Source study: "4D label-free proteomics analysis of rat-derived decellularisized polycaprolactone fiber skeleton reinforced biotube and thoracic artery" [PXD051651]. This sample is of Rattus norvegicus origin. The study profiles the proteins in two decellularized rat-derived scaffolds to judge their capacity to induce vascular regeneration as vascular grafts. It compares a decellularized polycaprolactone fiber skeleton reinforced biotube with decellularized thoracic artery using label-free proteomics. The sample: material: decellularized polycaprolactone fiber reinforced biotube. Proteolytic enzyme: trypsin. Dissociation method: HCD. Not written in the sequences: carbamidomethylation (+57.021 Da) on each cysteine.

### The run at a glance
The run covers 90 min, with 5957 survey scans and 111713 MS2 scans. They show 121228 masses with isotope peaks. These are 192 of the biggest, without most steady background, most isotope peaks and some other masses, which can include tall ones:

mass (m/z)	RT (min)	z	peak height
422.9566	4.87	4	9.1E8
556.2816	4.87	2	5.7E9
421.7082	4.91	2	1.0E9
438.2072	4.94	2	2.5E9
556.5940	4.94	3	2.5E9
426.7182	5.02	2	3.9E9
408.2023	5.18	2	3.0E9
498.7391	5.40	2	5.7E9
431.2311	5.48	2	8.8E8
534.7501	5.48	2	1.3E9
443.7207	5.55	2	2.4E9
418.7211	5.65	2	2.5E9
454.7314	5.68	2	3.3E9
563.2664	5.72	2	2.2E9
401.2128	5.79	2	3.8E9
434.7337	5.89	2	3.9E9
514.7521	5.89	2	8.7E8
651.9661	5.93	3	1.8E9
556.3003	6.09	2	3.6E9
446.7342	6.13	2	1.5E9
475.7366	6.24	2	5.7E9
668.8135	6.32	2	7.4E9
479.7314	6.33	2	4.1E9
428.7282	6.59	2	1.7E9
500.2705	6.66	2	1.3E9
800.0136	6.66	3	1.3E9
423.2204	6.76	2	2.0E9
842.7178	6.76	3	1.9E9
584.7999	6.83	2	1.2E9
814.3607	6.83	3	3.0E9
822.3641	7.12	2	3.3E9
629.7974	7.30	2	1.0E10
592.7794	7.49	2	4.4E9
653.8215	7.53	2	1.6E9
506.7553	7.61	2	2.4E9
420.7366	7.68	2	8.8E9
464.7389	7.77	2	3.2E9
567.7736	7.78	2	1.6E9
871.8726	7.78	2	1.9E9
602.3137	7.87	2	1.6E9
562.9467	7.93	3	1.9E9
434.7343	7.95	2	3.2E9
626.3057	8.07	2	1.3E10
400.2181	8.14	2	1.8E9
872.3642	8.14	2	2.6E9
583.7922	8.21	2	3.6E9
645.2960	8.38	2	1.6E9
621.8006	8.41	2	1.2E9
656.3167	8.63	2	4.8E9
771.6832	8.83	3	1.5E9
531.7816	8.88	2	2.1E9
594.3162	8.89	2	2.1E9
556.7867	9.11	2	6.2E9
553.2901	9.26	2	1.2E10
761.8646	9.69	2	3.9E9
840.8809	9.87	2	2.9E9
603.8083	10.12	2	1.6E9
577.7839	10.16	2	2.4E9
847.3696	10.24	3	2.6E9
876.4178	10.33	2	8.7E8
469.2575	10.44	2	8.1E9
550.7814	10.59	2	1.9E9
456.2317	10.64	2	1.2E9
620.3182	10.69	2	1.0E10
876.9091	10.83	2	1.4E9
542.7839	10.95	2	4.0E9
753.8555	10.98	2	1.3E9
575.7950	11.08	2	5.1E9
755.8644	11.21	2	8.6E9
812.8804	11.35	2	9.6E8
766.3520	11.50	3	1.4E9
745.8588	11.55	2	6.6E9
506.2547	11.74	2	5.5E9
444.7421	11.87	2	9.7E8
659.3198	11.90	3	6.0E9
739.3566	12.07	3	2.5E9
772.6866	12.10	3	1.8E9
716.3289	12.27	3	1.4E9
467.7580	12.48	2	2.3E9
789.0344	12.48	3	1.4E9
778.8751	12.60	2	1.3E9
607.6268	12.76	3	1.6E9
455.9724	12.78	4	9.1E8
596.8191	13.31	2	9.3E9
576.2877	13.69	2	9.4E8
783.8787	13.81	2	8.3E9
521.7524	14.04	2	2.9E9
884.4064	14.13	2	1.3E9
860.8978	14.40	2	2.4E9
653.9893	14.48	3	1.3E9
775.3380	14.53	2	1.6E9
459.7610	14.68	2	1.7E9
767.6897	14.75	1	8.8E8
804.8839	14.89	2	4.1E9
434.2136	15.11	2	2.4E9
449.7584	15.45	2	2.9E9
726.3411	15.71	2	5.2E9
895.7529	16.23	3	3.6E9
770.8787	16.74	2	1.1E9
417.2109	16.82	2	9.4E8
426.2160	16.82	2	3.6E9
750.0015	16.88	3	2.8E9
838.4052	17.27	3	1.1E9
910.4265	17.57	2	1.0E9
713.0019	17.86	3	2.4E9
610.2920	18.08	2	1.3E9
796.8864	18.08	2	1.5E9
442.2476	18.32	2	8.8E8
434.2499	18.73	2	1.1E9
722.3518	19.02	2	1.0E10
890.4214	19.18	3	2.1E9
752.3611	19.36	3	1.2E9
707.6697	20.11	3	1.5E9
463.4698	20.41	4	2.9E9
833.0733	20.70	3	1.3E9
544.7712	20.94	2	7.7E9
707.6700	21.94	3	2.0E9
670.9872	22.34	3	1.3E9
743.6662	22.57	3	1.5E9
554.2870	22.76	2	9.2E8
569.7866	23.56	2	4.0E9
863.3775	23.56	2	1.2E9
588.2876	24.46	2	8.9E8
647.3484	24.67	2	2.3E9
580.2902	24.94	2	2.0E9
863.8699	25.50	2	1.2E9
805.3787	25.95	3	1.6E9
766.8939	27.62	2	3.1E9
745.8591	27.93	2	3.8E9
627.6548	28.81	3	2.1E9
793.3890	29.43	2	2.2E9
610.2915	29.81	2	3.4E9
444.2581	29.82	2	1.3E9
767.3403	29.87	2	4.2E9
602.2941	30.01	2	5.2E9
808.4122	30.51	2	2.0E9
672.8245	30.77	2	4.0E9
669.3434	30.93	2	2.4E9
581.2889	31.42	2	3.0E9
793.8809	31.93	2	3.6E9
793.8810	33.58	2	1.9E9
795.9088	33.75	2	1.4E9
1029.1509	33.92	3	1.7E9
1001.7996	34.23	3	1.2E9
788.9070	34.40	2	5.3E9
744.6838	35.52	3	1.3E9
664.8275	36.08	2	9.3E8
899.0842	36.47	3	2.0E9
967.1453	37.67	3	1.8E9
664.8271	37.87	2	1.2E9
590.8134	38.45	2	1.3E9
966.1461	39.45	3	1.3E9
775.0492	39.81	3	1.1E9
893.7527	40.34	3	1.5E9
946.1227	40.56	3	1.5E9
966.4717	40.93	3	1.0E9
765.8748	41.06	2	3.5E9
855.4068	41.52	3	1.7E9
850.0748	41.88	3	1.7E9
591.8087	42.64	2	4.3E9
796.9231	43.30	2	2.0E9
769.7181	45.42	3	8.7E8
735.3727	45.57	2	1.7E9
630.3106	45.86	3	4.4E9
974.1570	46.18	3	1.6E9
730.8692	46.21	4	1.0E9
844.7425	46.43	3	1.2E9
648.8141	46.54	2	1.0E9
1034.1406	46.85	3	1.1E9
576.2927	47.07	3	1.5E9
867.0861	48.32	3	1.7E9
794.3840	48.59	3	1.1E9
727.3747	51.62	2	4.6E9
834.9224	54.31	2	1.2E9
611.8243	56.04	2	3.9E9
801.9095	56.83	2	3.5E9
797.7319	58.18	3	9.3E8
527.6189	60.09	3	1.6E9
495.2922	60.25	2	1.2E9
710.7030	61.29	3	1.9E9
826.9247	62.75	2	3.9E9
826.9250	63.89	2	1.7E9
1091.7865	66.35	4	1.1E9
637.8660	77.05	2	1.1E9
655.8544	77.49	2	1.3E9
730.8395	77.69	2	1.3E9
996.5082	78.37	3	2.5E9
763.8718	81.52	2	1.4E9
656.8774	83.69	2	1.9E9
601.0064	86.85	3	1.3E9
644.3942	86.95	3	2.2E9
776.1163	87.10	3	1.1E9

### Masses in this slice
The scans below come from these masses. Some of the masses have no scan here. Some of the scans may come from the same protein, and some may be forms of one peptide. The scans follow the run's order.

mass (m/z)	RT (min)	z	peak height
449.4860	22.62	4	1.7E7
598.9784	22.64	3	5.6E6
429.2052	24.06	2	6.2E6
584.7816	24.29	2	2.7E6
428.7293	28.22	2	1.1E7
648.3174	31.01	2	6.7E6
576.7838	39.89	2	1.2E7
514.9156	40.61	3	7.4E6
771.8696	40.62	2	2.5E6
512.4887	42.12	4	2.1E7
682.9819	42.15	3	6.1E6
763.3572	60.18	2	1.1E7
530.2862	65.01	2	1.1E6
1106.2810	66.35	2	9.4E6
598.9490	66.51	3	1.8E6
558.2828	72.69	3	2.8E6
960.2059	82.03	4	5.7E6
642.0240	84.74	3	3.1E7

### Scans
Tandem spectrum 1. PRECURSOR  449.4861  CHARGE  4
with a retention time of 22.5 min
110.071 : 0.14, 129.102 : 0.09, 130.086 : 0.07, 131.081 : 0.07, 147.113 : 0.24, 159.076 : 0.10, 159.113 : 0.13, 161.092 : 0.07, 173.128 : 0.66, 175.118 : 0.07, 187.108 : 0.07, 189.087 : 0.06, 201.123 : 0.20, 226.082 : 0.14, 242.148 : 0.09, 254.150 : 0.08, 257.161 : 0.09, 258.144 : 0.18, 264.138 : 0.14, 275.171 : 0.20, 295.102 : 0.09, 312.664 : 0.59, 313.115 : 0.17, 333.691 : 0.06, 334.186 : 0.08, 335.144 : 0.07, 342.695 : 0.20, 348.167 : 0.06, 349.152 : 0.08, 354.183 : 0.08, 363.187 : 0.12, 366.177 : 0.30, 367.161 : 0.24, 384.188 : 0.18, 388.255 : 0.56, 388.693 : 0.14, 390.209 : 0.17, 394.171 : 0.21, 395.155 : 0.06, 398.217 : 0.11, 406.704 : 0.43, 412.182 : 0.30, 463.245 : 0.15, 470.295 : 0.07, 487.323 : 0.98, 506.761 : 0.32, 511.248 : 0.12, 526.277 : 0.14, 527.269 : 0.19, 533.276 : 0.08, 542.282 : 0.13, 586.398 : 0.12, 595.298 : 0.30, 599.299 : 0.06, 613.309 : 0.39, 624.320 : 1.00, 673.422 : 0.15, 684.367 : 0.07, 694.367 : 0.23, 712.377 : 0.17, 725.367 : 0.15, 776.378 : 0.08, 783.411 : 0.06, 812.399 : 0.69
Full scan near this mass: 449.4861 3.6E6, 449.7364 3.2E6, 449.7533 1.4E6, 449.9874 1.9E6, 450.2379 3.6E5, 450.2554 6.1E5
Peptide matches:
  IFHGASVASISTPHSQR (prob. 99%)
Explained peaks:
110.071	Imm-H
131.081	int AS-CO
159.076	int AS
159.113	int SV-CO
161.092	int ST-CO
173.128	int SI-CO
175.118	y1
187.108	int SV
189.087	int ST
201.123	int SI
258.144	int ASV
264.138	y4^2
312.664	y5^2
354.183	y6-H2O^2
363.187	y6^2
390.209	y3
398.217	b3
406.704	y7^2
463.245	y8^2
506.761	y9^2
526.277	b5
527.269	y4
533.276	y10-H2O^2
542.282	y10^2
595.298	b6-H2O
613.309	b6
624.320	y5
694.367	b7-H2O
712.377	b7
725.367	y6
783.411	b8
812.399	y7

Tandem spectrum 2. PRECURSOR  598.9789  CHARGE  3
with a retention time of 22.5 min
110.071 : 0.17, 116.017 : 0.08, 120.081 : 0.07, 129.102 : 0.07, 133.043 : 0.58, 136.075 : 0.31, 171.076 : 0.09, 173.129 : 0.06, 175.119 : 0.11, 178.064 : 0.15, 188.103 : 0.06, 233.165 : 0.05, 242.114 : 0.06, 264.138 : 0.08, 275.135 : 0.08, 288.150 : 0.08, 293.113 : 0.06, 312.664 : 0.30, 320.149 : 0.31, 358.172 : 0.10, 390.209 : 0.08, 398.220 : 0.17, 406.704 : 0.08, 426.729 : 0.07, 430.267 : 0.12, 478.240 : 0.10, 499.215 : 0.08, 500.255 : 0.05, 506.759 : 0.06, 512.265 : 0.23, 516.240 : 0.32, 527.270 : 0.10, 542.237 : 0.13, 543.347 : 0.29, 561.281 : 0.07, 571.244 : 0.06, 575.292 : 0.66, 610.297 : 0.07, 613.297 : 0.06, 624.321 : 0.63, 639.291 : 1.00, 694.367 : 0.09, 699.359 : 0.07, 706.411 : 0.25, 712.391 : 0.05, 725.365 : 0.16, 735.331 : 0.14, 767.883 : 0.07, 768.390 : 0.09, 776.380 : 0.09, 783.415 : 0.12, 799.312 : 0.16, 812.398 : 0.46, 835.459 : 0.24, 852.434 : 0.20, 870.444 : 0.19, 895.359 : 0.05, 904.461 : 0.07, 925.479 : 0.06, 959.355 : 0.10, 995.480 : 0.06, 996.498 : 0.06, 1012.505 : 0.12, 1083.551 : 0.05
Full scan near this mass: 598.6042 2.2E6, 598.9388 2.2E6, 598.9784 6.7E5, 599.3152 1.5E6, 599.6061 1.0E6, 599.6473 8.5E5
The same neutral mass as scan 1, at another charge and at about the same time. Recurring here: scan 1's y4, y4^2, y5, y5^2, y6, y7, y7^2 and y9^2.
Peptide matches:
  IFHGASVASISTPHSQR (prob. 99%)
Explained peaks:
110.071	Imm-H
120.081	Imm-F
175.119	y1
233.165	a2
264.138	y4^2
312.664	y5^2
390.209	y3
398.220	b3
406.704	y7^2
426.729	b9-H2O^2
506.759	y9^2
512.265	y15^3
527.270	y4
561.281	y16^3
624.321	y5
694.367	b7-H2O
699.359	y14^2
725.365	y6
767.883	y15^2
768.390	y15^2+i
783.415	b8
812.398	y7
852.434	b9-H2O
870.444	b9
925.479	y8
995.480	y9-NH3
1012.505	y9
1083.551	y10

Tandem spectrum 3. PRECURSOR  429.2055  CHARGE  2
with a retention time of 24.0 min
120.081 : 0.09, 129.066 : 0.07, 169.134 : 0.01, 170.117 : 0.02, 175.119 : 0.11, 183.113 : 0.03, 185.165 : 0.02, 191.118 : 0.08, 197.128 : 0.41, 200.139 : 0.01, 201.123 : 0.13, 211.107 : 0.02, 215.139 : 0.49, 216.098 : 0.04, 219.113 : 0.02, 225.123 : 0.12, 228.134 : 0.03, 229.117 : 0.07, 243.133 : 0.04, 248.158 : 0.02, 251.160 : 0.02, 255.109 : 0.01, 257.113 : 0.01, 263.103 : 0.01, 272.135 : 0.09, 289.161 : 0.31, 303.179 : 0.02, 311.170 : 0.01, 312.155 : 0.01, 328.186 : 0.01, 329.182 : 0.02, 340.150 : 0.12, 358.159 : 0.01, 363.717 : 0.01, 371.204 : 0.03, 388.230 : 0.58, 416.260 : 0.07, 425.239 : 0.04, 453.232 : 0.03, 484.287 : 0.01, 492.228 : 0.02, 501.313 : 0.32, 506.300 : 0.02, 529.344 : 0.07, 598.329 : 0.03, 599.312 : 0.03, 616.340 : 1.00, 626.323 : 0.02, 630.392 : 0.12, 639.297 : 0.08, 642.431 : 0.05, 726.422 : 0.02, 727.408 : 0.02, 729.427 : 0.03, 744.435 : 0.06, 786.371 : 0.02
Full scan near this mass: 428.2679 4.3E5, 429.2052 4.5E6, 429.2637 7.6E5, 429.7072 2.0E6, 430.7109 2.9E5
Peptide matches:
  AFFDETK (prob. 90%)
Explained peaks:
120.081	Imm-F
191.118	a2
219.113	b2
248.158	y2
492.228	y4
639.297	y5
786.371	y6
Further peaks fit a co-eluting peptide: EIDLVNR/2 at m/z 429.74, with y1 175.119, b2 243.133, y2 289.161, b3 358.159, y3 388.230, y4 501.313, y5 616.340, y6 729.427

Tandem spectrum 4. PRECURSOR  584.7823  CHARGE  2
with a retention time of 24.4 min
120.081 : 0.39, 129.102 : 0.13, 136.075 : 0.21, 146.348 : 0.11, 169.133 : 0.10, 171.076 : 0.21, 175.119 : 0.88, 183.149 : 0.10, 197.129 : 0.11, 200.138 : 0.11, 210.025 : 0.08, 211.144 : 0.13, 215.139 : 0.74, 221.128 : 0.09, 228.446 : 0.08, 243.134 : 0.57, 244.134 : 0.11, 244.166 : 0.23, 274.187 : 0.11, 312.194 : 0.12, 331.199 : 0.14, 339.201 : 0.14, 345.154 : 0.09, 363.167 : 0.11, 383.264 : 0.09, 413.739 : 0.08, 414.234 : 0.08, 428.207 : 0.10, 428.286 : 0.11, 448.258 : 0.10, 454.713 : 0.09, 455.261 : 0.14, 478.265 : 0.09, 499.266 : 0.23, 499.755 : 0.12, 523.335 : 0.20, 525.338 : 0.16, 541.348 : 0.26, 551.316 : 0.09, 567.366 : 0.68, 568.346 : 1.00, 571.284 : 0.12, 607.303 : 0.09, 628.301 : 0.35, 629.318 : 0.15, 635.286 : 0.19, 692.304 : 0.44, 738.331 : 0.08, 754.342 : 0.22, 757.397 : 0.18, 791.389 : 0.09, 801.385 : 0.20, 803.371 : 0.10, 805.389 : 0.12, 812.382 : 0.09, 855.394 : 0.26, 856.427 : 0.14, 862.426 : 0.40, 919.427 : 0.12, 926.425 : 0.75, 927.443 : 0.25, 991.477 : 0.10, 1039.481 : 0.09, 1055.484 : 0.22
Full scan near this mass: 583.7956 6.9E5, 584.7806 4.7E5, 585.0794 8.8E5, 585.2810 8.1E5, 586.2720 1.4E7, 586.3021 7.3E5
Peptide matches:
  LEATM[+15.9949]EFSPK (prob. 99%)
Explained peaks:
120.081	Imm-F
129.102	y1-H2O
215.139	a2
243.134	b2
244.166	y2
331.199	y3
428.207	y7^2
454.713	y8-H2O^2
478.265	y4
607.303	y5
754.342	y6
791.389	y7-CH4SO
855.394	y7
862.426	y8-CH4SO
926.425	y8
991.477	y9-CH4SO
1055.484	y9

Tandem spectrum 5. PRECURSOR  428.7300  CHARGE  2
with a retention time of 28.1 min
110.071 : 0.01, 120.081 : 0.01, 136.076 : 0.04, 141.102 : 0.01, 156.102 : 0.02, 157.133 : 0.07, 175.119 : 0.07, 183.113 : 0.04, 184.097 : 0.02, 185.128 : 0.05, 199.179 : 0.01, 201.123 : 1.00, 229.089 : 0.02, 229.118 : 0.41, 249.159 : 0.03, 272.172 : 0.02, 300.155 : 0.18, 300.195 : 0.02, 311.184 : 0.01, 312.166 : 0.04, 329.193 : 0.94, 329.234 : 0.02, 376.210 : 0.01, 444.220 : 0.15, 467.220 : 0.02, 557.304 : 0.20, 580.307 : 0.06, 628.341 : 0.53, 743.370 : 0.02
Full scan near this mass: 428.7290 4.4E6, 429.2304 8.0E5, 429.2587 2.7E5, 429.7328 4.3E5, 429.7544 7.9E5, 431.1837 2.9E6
Peptide matches:
  DLALDPGR (prob. 99%)
Explained peaks:
157.133	int LA-CO
175.119	y1
185.128	int LA
201.123	a2
229.118	b2
300.155	b3
311.184	y3-H2O
312.166	y3-NH3
329.193	y3
444.220	y4
557.304	y5
628.341	y6

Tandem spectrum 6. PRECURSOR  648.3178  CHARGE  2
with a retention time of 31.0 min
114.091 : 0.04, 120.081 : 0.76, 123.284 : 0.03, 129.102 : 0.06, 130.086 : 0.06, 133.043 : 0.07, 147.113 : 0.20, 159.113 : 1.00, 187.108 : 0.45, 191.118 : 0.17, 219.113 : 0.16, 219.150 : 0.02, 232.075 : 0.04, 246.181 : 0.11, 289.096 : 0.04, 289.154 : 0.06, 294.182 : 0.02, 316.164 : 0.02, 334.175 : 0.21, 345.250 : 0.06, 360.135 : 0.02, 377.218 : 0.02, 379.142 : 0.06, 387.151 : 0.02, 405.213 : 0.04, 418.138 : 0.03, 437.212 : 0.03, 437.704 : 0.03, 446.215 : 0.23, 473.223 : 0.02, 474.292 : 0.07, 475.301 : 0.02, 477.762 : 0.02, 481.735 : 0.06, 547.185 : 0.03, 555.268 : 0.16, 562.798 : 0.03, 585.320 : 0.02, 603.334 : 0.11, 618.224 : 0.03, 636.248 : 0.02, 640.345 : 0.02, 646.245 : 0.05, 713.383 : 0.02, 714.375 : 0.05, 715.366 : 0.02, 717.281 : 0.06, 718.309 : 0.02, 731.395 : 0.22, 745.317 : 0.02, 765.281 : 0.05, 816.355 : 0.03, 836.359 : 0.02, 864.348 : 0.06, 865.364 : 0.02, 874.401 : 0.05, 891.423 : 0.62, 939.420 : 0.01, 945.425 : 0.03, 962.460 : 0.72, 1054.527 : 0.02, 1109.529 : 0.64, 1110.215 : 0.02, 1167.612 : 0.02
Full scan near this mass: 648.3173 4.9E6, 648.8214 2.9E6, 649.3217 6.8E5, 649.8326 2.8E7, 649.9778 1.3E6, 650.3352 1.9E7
Peptide matches:
  SVFACQEEVVK (prob. 99%)
Explained peaks:
120.081	Imm-F
129.102	y1-H2O
130.086	y1-NH3
133.043	Imm-C(cam)
147.113	y1
159.113	a2
187.108	b2
191.118	int FA-CO
219.113	int FA
232.075	int AC
246.181	y2
289.096	int CQ
316.164	b3-H2O
334.175	b3
345.250	y3
360.135	int ACQ
377.218	a4
379.142	int FAC
387.151	int QEE
405.213	b4
418.138	int CQE
437.212	y7-H2O^2
437.704	y7-NH3^2
446.215	y7^2
473.223	y8-NH3^2
474.292	y4
481.735	y8^2
547.185	int CQEE
555.268	y9^2
585.320	y5-H2O
603.334	y5
713.383	y6-H2O
731.395	y6
874.401	y7-NH3
891.423	y7
962.460	y8
1109.529	y9

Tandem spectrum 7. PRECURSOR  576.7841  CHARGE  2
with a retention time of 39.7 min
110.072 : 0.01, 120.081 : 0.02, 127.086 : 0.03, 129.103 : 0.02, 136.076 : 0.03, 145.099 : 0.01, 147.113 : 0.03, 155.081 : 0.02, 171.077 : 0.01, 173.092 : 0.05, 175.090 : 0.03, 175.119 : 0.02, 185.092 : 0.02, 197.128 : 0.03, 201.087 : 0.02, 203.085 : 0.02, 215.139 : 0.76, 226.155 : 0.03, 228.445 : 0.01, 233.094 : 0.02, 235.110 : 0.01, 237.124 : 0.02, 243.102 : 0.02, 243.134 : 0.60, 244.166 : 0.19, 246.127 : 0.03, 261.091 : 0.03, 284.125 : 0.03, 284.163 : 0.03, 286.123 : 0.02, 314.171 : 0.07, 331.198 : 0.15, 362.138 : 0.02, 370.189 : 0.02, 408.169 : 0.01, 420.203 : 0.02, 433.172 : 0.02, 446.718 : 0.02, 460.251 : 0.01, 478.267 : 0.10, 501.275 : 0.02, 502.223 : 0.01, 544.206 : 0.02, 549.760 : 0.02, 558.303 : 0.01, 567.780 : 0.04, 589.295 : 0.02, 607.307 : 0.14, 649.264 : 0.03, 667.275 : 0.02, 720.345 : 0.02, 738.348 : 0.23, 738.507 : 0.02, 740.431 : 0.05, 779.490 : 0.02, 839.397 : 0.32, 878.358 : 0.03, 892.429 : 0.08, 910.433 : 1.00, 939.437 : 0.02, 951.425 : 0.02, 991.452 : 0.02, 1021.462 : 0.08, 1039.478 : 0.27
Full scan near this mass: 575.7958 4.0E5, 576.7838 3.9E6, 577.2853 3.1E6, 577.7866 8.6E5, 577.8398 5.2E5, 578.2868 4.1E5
Against scan 4, the neutral mass is about 16.00 Da lighter. The peaks in common include that scan's b2, y2, y3, y4 and y5. Moved by the same mass, divided by the ion's charge: that scan's y6 to 738.348, y7 to 839.397, y7^2 to 420.203, y8 to 910.433, y9 to 1039.478.
Peptide matches:
  LEATMEFSPK (prob. 99%)
Explained peaks:
120.081	Imm-F
129.103	y1-H2O
145.099	int AT-CO
147.113	y1
155.081	int AT-H2O
173.092	int AT
185.092	int SP
201.087	int EA
215.139	a2
226.155	y2-H2O
233.094	int TM
235.110	int FS
243.134	b2
244.166	y2
261.091	int ME
314.171	b3
331.198	y3
362.138	int TME
420.203	y7^2
433.172	int EATM
446.718	y8-H2O^2
460.251	y4-H2O
478.267	y4
567.780	precursor-H2O^2
589.295	y5-H2O
607.307	y5
720.345	y6-H2O
738.348	y6
839.397	y7
892.429	y8-H2O
910.433	y8
1021.462	y9-H2O
1039.478	y9

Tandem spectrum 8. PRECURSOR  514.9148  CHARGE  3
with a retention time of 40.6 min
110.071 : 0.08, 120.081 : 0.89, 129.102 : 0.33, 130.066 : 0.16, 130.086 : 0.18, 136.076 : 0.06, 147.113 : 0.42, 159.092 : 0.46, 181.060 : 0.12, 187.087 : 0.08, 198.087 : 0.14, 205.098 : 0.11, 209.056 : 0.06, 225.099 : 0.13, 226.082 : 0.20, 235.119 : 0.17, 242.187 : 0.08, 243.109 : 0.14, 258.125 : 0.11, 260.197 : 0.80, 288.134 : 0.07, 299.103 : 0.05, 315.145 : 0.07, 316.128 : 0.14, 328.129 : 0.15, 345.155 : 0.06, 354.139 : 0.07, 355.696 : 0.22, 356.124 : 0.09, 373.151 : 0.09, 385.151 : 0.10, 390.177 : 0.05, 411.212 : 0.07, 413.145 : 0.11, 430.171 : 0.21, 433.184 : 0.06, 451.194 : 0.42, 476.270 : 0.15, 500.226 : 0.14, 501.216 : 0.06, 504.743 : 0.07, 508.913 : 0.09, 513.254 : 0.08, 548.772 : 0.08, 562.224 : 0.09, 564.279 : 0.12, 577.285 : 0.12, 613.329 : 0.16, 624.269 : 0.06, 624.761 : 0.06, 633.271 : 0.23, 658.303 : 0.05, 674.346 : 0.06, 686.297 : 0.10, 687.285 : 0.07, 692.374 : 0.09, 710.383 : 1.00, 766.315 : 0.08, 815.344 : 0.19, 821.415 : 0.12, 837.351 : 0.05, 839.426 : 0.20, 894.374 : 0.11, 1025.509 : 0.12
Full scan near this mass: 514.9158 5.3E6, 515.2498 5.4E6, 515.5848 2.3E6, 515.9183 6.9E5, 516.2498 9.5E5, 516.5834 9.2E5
Peptide matches:
  QNFGAWEPHTDIK (prob. 99%)
Explained peaks:
110.071	Imm-H
120.081	Imm-F
129.102	y1-H2O
130.086	y1-NH3
147.113	y1
159.092	Imm-W
205.098	int FG
225.099	b2-H2O
226.082	b2-NH3
235.119	int PH
242.187	y2-H2O
243.109	b2
258.125	int AW
260.197	y2
288.134	int WE-CO
315.145	int GAW
316.128	int WE
354.139	int HTD
355.696	y6^2
373.151	b3-NH3
390.177	b3
411.212	y7-H2O^2
430.171	b4-NH3
451.194	int PHTD
476.270	y4
500.226	b5-H2O
504.743	y8-NH3^2
508.913	precursor-H2O^3
513.254	y8^2
548.772	y9^2
564.279	int PHTDI
577.285	y10^2
613.329	y5
633.271	b11-H2O^2
687.285	b6-NH3
692.374	y6-H2O
710.383	y6
815.344	b7-H2O
821.415	y7-H2O
839.426	y7
1025.509	y8

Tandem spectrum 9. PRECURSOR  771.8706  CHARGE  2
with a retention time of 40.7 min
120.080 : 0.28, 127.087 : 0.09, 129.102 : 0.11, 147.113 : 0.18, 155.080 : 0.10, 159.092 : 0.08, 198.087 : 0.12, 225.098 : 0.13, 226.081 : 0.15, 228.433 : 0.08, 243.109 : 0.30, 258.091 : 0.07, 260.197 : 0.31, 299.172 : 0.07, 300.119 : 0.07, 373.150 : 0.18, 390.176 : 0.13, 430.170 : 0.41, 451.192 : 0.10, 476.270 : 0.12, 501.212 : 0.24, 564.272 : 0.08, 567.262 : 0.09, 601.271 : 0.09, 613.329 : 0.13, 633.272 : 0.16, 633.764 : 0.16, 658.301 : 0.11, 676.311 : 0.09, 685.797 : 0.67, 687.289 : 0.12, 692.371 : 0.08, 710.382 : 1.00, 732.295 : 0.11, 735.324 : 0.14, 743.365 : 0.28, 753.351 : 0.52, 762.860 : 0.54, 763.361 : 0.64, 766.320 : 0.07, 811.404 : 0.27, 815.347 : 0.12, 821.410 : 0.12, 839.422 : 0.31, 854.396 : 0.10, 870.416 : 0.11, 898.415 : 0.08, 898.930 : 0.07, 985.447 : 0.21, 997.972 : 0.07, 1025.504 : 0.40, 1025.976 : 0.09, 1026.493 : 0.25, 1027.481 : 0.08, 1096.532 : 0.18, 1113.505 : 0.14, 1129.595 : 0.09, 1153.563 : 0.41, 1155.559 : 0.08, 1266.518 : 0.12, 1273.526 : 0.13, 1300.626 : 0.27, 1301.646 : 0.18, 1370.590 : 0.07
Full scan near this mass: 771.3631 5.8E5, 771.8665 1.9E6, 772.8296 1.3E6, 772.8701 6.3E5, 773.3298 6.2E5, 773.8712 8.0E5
The same neutral mass as scan 8, at another charge and at about the same time. The peaks in common include scan 8's b3, y1, y2, y4, y5, y6, y7 and y8.
Peptide matches:
  QNFGAWEPHTDIK (prob. 99%)
Explained peaks:
120.080	Imm-F
129.102	y1-H2O
147.113	y1
159.092	Imm-W
225.098	b2-H2O
226.081	b2-NH3
243.109	b2
260.197	y2
373.150	b3-NH3
390.176	b3
430.170	b4-NH3
451.192	int PHTD
476.270	y4
501.212	b5-NH3
613.329	y5
633.272	b11-H2O^2
633.764	b11-NH3^2
687.289	b6-NH3
692.371	y6-H2O
710.382	y6
762.860	precursor-H2O^2
763.361	precursor-NH3^2
815.347	b7-H2O
821.410	y7-H2O
839.422	y7
1025.504	y8
1096.532	y9
1153.563	y10
1266.518	b11-NH3
1300.626	y11

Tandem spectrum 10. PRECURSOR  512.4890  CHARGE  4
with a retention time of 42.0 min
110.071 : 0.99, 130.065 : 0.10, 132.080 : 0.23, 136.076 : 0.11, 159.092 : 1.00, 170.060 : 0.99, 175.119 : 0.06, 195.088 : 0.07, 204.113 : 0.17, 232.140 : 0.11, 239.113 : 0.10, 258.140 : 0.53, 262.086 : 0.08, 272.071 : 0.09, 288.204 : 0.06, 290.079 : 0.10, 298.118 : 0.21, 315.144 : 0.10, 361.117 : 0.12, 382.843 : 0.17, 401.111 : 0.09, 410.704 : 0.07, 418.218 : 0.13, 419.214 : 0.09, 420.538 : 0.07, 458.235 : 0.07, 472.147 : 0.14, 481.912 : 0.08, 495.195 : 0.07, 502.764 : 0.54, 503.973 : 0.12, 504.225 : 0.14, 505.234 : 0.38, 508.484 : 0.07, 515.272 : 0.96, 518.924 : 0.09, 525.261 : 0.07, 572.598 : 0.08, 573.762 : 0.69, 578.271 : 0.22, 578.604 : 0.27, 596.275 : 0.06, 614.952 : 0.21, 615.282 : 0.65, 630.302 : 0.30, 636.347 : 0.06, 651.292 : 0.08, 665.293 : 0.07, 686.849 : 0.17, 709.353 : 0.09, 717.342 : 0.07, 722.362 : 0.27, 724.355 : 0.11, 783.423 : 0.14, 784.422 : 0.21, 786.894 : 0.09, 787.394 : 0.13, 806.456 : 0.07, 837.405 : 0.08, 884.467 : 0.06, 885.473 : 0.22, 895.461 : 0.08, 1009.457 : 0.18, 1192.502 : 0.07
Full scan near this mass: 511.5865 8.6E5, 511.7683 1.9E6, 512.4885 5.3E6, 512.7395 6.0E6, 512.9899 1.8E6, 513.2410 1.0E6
Peptide matches:
  WQCEAILHGDQGHPWGR (prob. 99%)
Explained peaks:
110.071	Imm-H
159.092	Imm-W
175.119	y1
195.088	int HG
232.140	y2
258.140	y4^2
262.086	int CE-CO
272.071	int CE-H2O
290.079	int CE
298.118	b2-NH3
315.144	b2
361.117	int CEA
382.843	y10^3
418.218	y3
419.214	y7^2
420.538	y11^3
458.235	y12^3
481.912	y13^3
505.234	y9^2
515.272	y4
573.762	y10^2
578.271	y15^3
578.604	y15^3+i
630.302	y11^2
686.849	y12^2
709.353	y6
722.362	y13^2
786.894	y14^2
787.394	y14^2+i
837.405	y7
1009.457	y9
1192.502	b10-H2O

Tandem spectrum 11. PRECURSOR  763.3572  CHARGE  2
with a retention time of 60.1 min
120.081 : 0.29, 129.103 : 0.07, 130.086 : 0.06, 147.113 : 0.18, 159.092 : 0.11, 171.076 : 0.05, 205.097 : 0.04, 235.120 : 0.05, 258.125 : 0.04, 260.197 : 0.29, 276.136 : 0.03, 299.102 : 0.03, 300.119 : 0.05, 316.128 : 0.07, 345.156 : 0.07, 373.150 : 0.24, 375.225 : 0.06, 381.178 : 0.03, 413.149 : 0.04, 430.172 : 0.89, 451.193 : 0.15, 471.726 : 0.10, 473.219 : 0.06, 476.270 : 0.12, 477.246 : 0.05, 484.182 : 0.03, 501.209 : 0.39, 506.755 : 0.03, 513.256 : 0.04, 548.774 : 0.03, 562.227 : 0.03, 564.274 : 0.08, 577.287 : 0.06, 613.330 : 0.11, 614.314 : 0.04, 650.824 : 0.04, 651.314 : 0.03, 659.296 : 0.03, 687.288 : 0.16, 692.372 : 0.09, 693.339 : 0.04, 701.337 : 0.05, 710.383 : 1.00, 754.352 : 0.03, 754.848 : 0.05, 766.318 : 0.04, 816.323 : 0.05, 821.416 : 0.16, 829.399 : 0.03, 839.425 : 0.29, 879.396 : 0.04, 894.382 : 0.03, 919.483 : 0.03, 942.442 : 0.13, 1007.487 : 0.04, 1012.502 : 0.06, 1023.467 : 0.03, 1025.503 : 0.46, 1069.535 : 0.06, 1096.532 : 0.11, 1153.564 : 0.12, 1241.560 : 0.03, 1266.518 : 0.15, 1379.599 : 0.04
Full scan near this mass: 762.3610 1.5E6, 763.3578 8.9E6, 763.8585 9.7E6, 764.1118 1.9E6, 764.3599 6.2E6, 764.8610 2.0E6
Compared with scan 8, the neutral mass is about 17.02 Da lighter. The peaks in common include that scan's y4, y5, y6, y7, y8, y8^2, y9^2 and y10^2. Shifted by that mass: that scan's b3 to 373.150.
Peptide matches:
  [-17.0265]-QNFGAWEPHTDIK (prob. 99%)
Explained peaks:
120.081	Imm-F
129.103	y1-H2O
130.086	y1-NH3
147.113	y1
159.092	Imm-W
205.097	int FG
235.120	int PH
258.125	int AW
260.197	y2
276.136	int FGA
316.128	int WE
345.156	a3
373.150	b3
375.225	y3
413.149	b4-NH3
430.172	b4
451.193	int PHTD
476.270	y4
484.182	b5-NH3
501.209	b5
513.256	y8^2
548.774	y9^2
564.274	int PHTDI
577.287	y10^2
613.330	y5
650.824	y11^2
659.296	a6
687.288	b6
692.372	y6-H2O
710.383	y6
754.352	precursor-H2O^2
754.848	precursor-NH3^2
816.323	b7
821.416	y7-H2O
839.425	y7
1007.487	y8-H2O
1025.503	y8
1096.532	y9
1153.564	y10
1266.518	b11
1379.599	b12

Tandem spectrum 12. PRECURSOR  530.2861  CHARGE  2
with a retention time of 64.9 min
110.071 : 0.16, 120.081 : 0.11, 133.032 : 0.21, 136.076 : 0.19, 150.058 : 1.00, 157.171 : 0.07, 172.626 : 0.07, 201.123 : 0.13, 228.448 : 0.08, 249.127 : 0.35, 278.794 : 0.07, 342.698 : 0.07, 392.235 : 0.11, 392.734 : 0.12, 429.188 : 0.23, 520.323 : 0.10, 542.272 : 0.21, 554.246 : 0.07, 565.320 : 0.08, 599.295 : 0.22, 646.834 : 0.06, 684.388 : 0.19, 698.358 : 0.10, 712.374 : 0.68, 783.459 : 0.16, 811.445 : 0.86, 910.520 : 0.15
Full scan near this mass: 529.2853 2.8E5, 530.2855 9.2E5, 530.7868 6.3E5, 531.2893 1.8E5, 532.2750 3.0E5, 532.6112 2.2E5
Peptide matches:
  YQHIGLVVM (prob. 99%)
Explained peaks:
110.071	Imm-H
136.076	Imm-Y
150.058	y1
249.127	y2
429.188	b3
542.272	b4
599.295	b5
712.374	b6
811.445	b7
910.520	b8

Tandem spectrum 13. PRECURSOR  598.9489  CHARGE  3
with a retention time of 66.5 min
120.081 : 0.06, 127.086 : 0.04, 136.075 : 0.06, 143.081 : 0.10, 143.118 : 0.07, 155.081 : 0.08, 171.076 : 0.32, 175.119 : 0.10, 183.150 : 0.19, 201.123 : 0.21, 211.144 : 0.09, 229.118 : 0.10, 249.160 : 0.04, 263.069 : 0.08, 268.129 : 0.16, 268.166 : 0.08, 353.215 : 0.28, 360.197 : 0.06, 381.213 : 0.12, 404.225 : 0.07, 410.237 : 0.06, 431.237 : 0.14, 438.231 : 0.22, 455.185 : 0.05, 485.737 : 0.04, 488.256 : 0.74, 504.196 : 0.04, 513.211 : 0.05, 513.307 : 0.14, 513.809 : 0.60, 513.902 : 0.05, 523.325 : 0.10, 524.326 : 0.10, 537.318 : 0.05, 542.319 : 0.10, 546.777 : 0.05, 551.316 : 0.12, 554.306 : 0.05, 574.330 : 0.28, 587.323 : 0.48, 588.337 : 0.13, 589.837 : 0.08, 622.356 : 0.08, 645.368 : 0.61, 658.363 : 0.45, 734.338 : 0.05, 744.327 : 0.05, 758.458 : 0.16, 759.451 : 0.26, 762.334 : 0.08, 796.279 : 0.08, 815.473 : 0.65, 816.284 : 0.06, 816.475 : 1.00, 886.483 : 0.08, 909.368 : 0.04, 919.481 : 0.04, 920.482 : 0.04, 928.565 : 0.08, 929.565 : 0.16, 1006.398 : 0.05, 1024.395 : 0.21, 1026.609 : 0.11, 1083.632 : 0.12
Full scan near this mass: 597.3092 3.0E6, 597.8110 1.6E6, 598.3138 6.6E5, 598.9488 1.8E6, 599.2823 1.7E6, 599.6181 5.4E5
Peptide matches:
  DLTM[+15.9949]DGLM[+15.9949]DLAVGAQGR (prob. 99%)
Explained peaks:
175.119	y1
201.123	a2
229.118	b2
360.197	y3
431.237	y4
488.256	y5
587.323	y6
658.363	y7
734.338	a7
744.327	b7-H2O
762.334	b7
886.483	y9
909.368	b8
1024.395	b9

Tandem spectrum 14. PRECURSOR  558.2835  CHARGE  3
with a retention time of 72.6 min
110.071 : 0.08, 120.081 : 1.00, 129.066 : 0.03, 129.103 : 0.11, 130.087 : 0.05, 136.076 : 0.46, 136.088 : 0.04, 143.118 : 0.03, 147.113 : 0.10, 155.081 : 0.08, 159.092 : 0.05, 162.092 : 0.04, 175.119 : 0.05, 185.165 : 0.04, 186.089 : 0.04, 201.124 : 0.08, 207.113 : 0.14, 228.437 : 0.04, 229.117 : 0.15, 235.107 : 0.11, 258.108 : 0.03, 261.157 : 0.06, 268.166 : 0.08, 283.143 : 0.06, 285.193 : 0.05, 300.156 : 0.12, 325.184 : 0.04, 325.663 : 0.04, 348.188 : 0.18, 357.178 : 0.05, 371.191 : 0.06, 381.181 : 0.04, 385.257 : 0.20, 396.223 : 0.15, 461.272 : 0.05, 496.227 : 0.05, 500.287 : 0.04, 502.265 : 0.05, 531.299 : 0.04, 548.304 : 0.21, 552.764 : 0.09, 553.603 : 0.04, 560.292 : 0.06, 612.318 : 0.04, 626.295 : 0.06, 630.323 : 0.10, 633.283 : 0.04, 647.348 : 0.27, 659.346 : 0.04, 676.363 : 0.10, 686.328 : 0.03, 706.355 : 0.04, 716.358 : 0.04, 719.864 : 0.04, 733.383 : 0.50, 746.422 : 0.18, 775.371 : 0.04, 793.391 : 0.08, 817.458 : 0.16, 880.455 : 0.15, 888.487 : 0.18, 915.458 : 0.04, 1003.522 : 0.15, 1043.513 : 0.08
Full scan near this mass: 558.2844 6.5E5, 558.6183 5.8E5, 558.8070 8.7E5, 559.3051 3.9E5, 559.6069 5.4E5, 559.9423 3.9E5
Peptide matches:
  FSPGLQYFGQSLSGGK (prob. 99%)
Explained peaks:
120.081	Imm-F
129.103	y1-H2O
130.087	y1-NH3
136.076	Imm-Y
147.113	y1
155.081	int PG
186.089	int GQ
201.124	int SL
207.113	a2
235.107	b2
261.157	y3
268.166	int PGL
348.188	y4
396.223	int PGLQ
461.272	y5
502.265	b5
548.304	y6
612.318	b6-H2O
630.323	b6
676.363	y7
706.355	int PGLQYF
716.358	y8-NH3
719.864	y14^2
733.383	y8
775.371	b7-H2O
793.391	b7
880.455	y9
1043.513	y10
Further peaks fit a co-eluting peptide: IDAAVFDPLR/2 at m/z 558.81, with y1 175.119, b2 229.117, b3 300.156, b4 371.191, y3 385.257, y5 647.348, y6 746.422, y7 817.458, y9 1003.522

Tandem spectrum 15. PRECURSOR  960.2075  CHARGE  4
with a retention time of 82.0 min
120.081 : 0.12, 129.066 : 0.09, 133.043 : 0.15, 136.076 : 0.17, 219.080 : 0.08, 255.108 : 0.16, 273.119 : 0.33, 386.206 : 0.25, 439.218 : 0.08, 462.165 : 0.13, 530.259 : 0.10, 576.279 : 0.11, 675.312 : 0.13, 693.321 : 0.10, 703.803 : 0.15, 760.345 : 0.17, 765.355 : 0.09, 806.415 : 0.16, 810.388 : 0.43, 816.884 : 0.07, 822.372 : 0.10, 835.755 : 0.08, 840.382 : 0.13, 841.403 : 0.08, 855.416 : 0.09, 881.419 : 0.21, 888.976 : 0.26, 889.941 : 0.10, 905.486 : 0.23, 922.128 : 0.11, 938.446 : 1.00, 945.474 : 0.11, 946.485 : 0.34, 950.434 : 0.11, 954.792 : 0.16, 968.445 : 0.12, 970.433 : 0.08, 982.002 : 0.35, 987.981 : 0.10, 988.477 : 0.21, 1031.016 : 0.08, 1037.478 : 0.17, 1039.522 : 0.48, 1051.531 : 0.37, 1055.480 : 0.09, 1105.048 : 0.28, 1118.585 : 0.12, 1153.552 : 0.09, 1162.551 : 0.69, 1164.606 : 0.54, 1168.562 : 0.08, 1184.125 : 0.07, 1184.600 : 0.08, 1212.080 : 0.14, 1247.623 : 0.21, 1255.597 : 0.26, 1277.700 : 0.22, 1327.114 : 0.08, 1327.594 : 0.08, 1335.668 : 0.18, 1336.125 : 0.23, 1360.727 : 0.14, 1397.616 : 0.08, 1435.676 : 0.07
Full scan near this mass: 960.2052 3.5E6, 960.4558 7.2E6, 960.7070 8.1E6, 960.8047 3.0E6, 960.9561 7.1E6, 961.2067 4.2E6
Peptide matches:
  GSQIGSYFGASLCSVDMDADGNTNLILIGAPHHYEK (prob. 90%)
Explained peaks:
120.081	Imm-F
129.066	int GA
133.043	Imm-C(cam)
136.076	Imm-Y
255.108	b3-H2O
273.119	b3
386.206	b4
439.218	y3
462.165	int CSVD
530.259	b6
576.279	y4
675.312	b7-H2O
693.321	b7
810.388	y6
822.372	b8-H2O
840.382	b8
881.419	y7
888.976	y16^2
938.446	y8
946.485	y17^2
950.434	b10-H2O
968.445	b10
982.002	y18^2
1031.016	y19-NH3^2
1037.478	b11-H2O
1039.522	y19^2
1051.531	y9
1055.480	b11
1105.048	y20^2
1153.552	y21-H2O^2
1162.551	y21^2
1164.606	y10
1168.562	b12
1212.080	y22^2
1255.597	y23^2
1277.700	y11
1327.114	y24-NH3^2
1397.616	b14-H2O
1435.676	y26^2

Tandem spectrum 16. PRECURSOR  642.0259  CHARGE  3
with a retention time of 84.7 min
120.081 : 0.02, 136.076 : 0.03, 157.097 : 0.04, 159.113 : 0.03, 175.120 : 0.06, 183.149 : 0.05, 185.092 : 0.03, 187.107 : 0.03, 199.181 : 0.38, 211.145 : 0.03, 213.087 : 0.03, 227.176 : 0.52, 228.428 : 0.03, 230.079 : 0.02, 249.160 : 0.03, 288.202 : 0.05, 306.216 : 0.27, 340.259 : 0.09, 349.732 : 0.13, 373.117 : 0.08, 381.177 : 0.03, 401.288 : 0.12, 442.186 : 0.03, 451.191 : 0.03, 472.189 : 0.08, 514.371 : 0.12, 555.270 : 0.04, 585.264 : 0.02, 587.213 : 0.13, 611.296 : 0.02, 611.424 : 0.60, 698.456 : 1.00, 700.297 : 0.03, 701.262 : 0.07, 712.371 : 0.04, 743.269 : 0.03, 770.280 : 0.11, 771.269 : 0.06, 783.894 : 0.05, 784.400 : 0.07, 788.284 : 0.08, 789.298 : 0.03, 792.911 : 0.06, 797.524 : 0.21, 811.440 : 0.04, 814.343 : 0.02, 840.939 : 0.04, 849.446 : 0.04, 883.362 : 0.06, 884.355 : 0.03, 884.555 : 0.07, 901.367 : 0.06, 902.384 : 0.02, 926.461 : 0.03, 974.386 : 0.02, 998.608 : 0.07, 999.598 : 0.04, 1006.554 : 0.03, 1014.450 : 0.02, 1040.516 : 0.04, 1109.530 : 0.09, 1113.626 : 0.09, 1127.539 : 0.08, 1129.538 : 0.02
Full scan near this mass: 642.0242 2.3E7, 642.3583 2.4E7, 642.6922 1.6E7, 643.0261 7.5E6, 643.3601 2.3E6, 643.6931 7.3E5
Peptide matches:
  LILPDCVDNSVSPIILR (prob. 99%)
Explained peaks:
157.097	int SP-CO
159.113	int SV-CO
175.120	y1
183.149	int LP-CO
185.092	int SP
187.107	int SV
199.181	a2
211.145	int LP
213.087	int PD
227.176	b2
230.079	int DN
288.202	y2
306.216	y5^2
340.259	b3
349.732	y6^2
373.117	int PDC
401.288	y3
472.189	int PDCV
514.371	y4
587.213	int PDCVD
611.424	y5
698.456	y6
712.371	b6
783.894	y14-H2O^2
784.400	y14-NH3^2
792.911	y14^2
797.524	y7
811.440	b7
840.939	y15-NH3^2
849.446	y15^2
884.555	y8
926.461	b8
998.608	y9
1040.516	b9
1109.530	b10-H2O
1113.626	y10
1127.539	b10

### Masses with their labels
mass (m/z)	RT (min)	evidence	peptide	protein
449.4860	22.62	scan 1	IFHGASVASISTPHSQR	Itgam
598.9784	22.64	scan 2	IFHGASVASISTPHSQR	Itgam
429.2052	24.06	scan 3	AFFDETK	Itgam
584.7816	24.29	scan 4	LEATM[+15.9949]EFSPK	Itgam
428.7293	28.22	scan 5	DLALDPGR	Itgam
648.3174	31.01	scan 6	SVFACQEEVVK	Itgam
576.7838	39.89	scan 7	LEATMEFSPK	Itgam
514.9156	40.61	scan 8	QNFGAWEPHTDIK	Itgam
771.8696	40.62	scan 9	QNFGAWEPHTDIK	Itgam
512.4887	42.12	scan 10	WQCEAILHGDQGHPWGR	Itgam
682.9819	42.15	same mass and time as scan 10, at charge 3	WQCEAILHGDQGHPWGR	Itgam
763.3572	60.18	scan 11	[-17.0265]-QNFGAWEPHTDIK	Itgam
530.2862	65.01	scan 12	YQHIGLVVM	Itgam
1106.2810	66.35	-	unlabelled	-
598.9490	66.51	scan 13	DLTM[+15.9949]DGLM[+15.9949]DLAVGAQGR	Itgam
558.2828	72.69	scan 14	FSPGLQYFGQSLSGGK	Itgam
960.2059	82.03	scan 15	GSQIGSYFGASLCSVDMDADGNTNLILIGAPHHYEK	Itgam
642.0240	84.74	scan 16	LILPDCVDNSVSPIILR	Itgam

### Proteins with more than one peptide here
- Scans 1, 2, 3, 4, 5, 6, 7, 8, 9, 10, 11, 12, 13, 14, 15 and 16: 12 peptides of Integrin subunit alpha D (Itgam, A0A0G2K4L8). These scans cover residues 426-434, 437-485, 504-520, 555-571, 577-609, 621-630, 635-645, 678-685, 690-696 and 717-733 of its 1152 residues.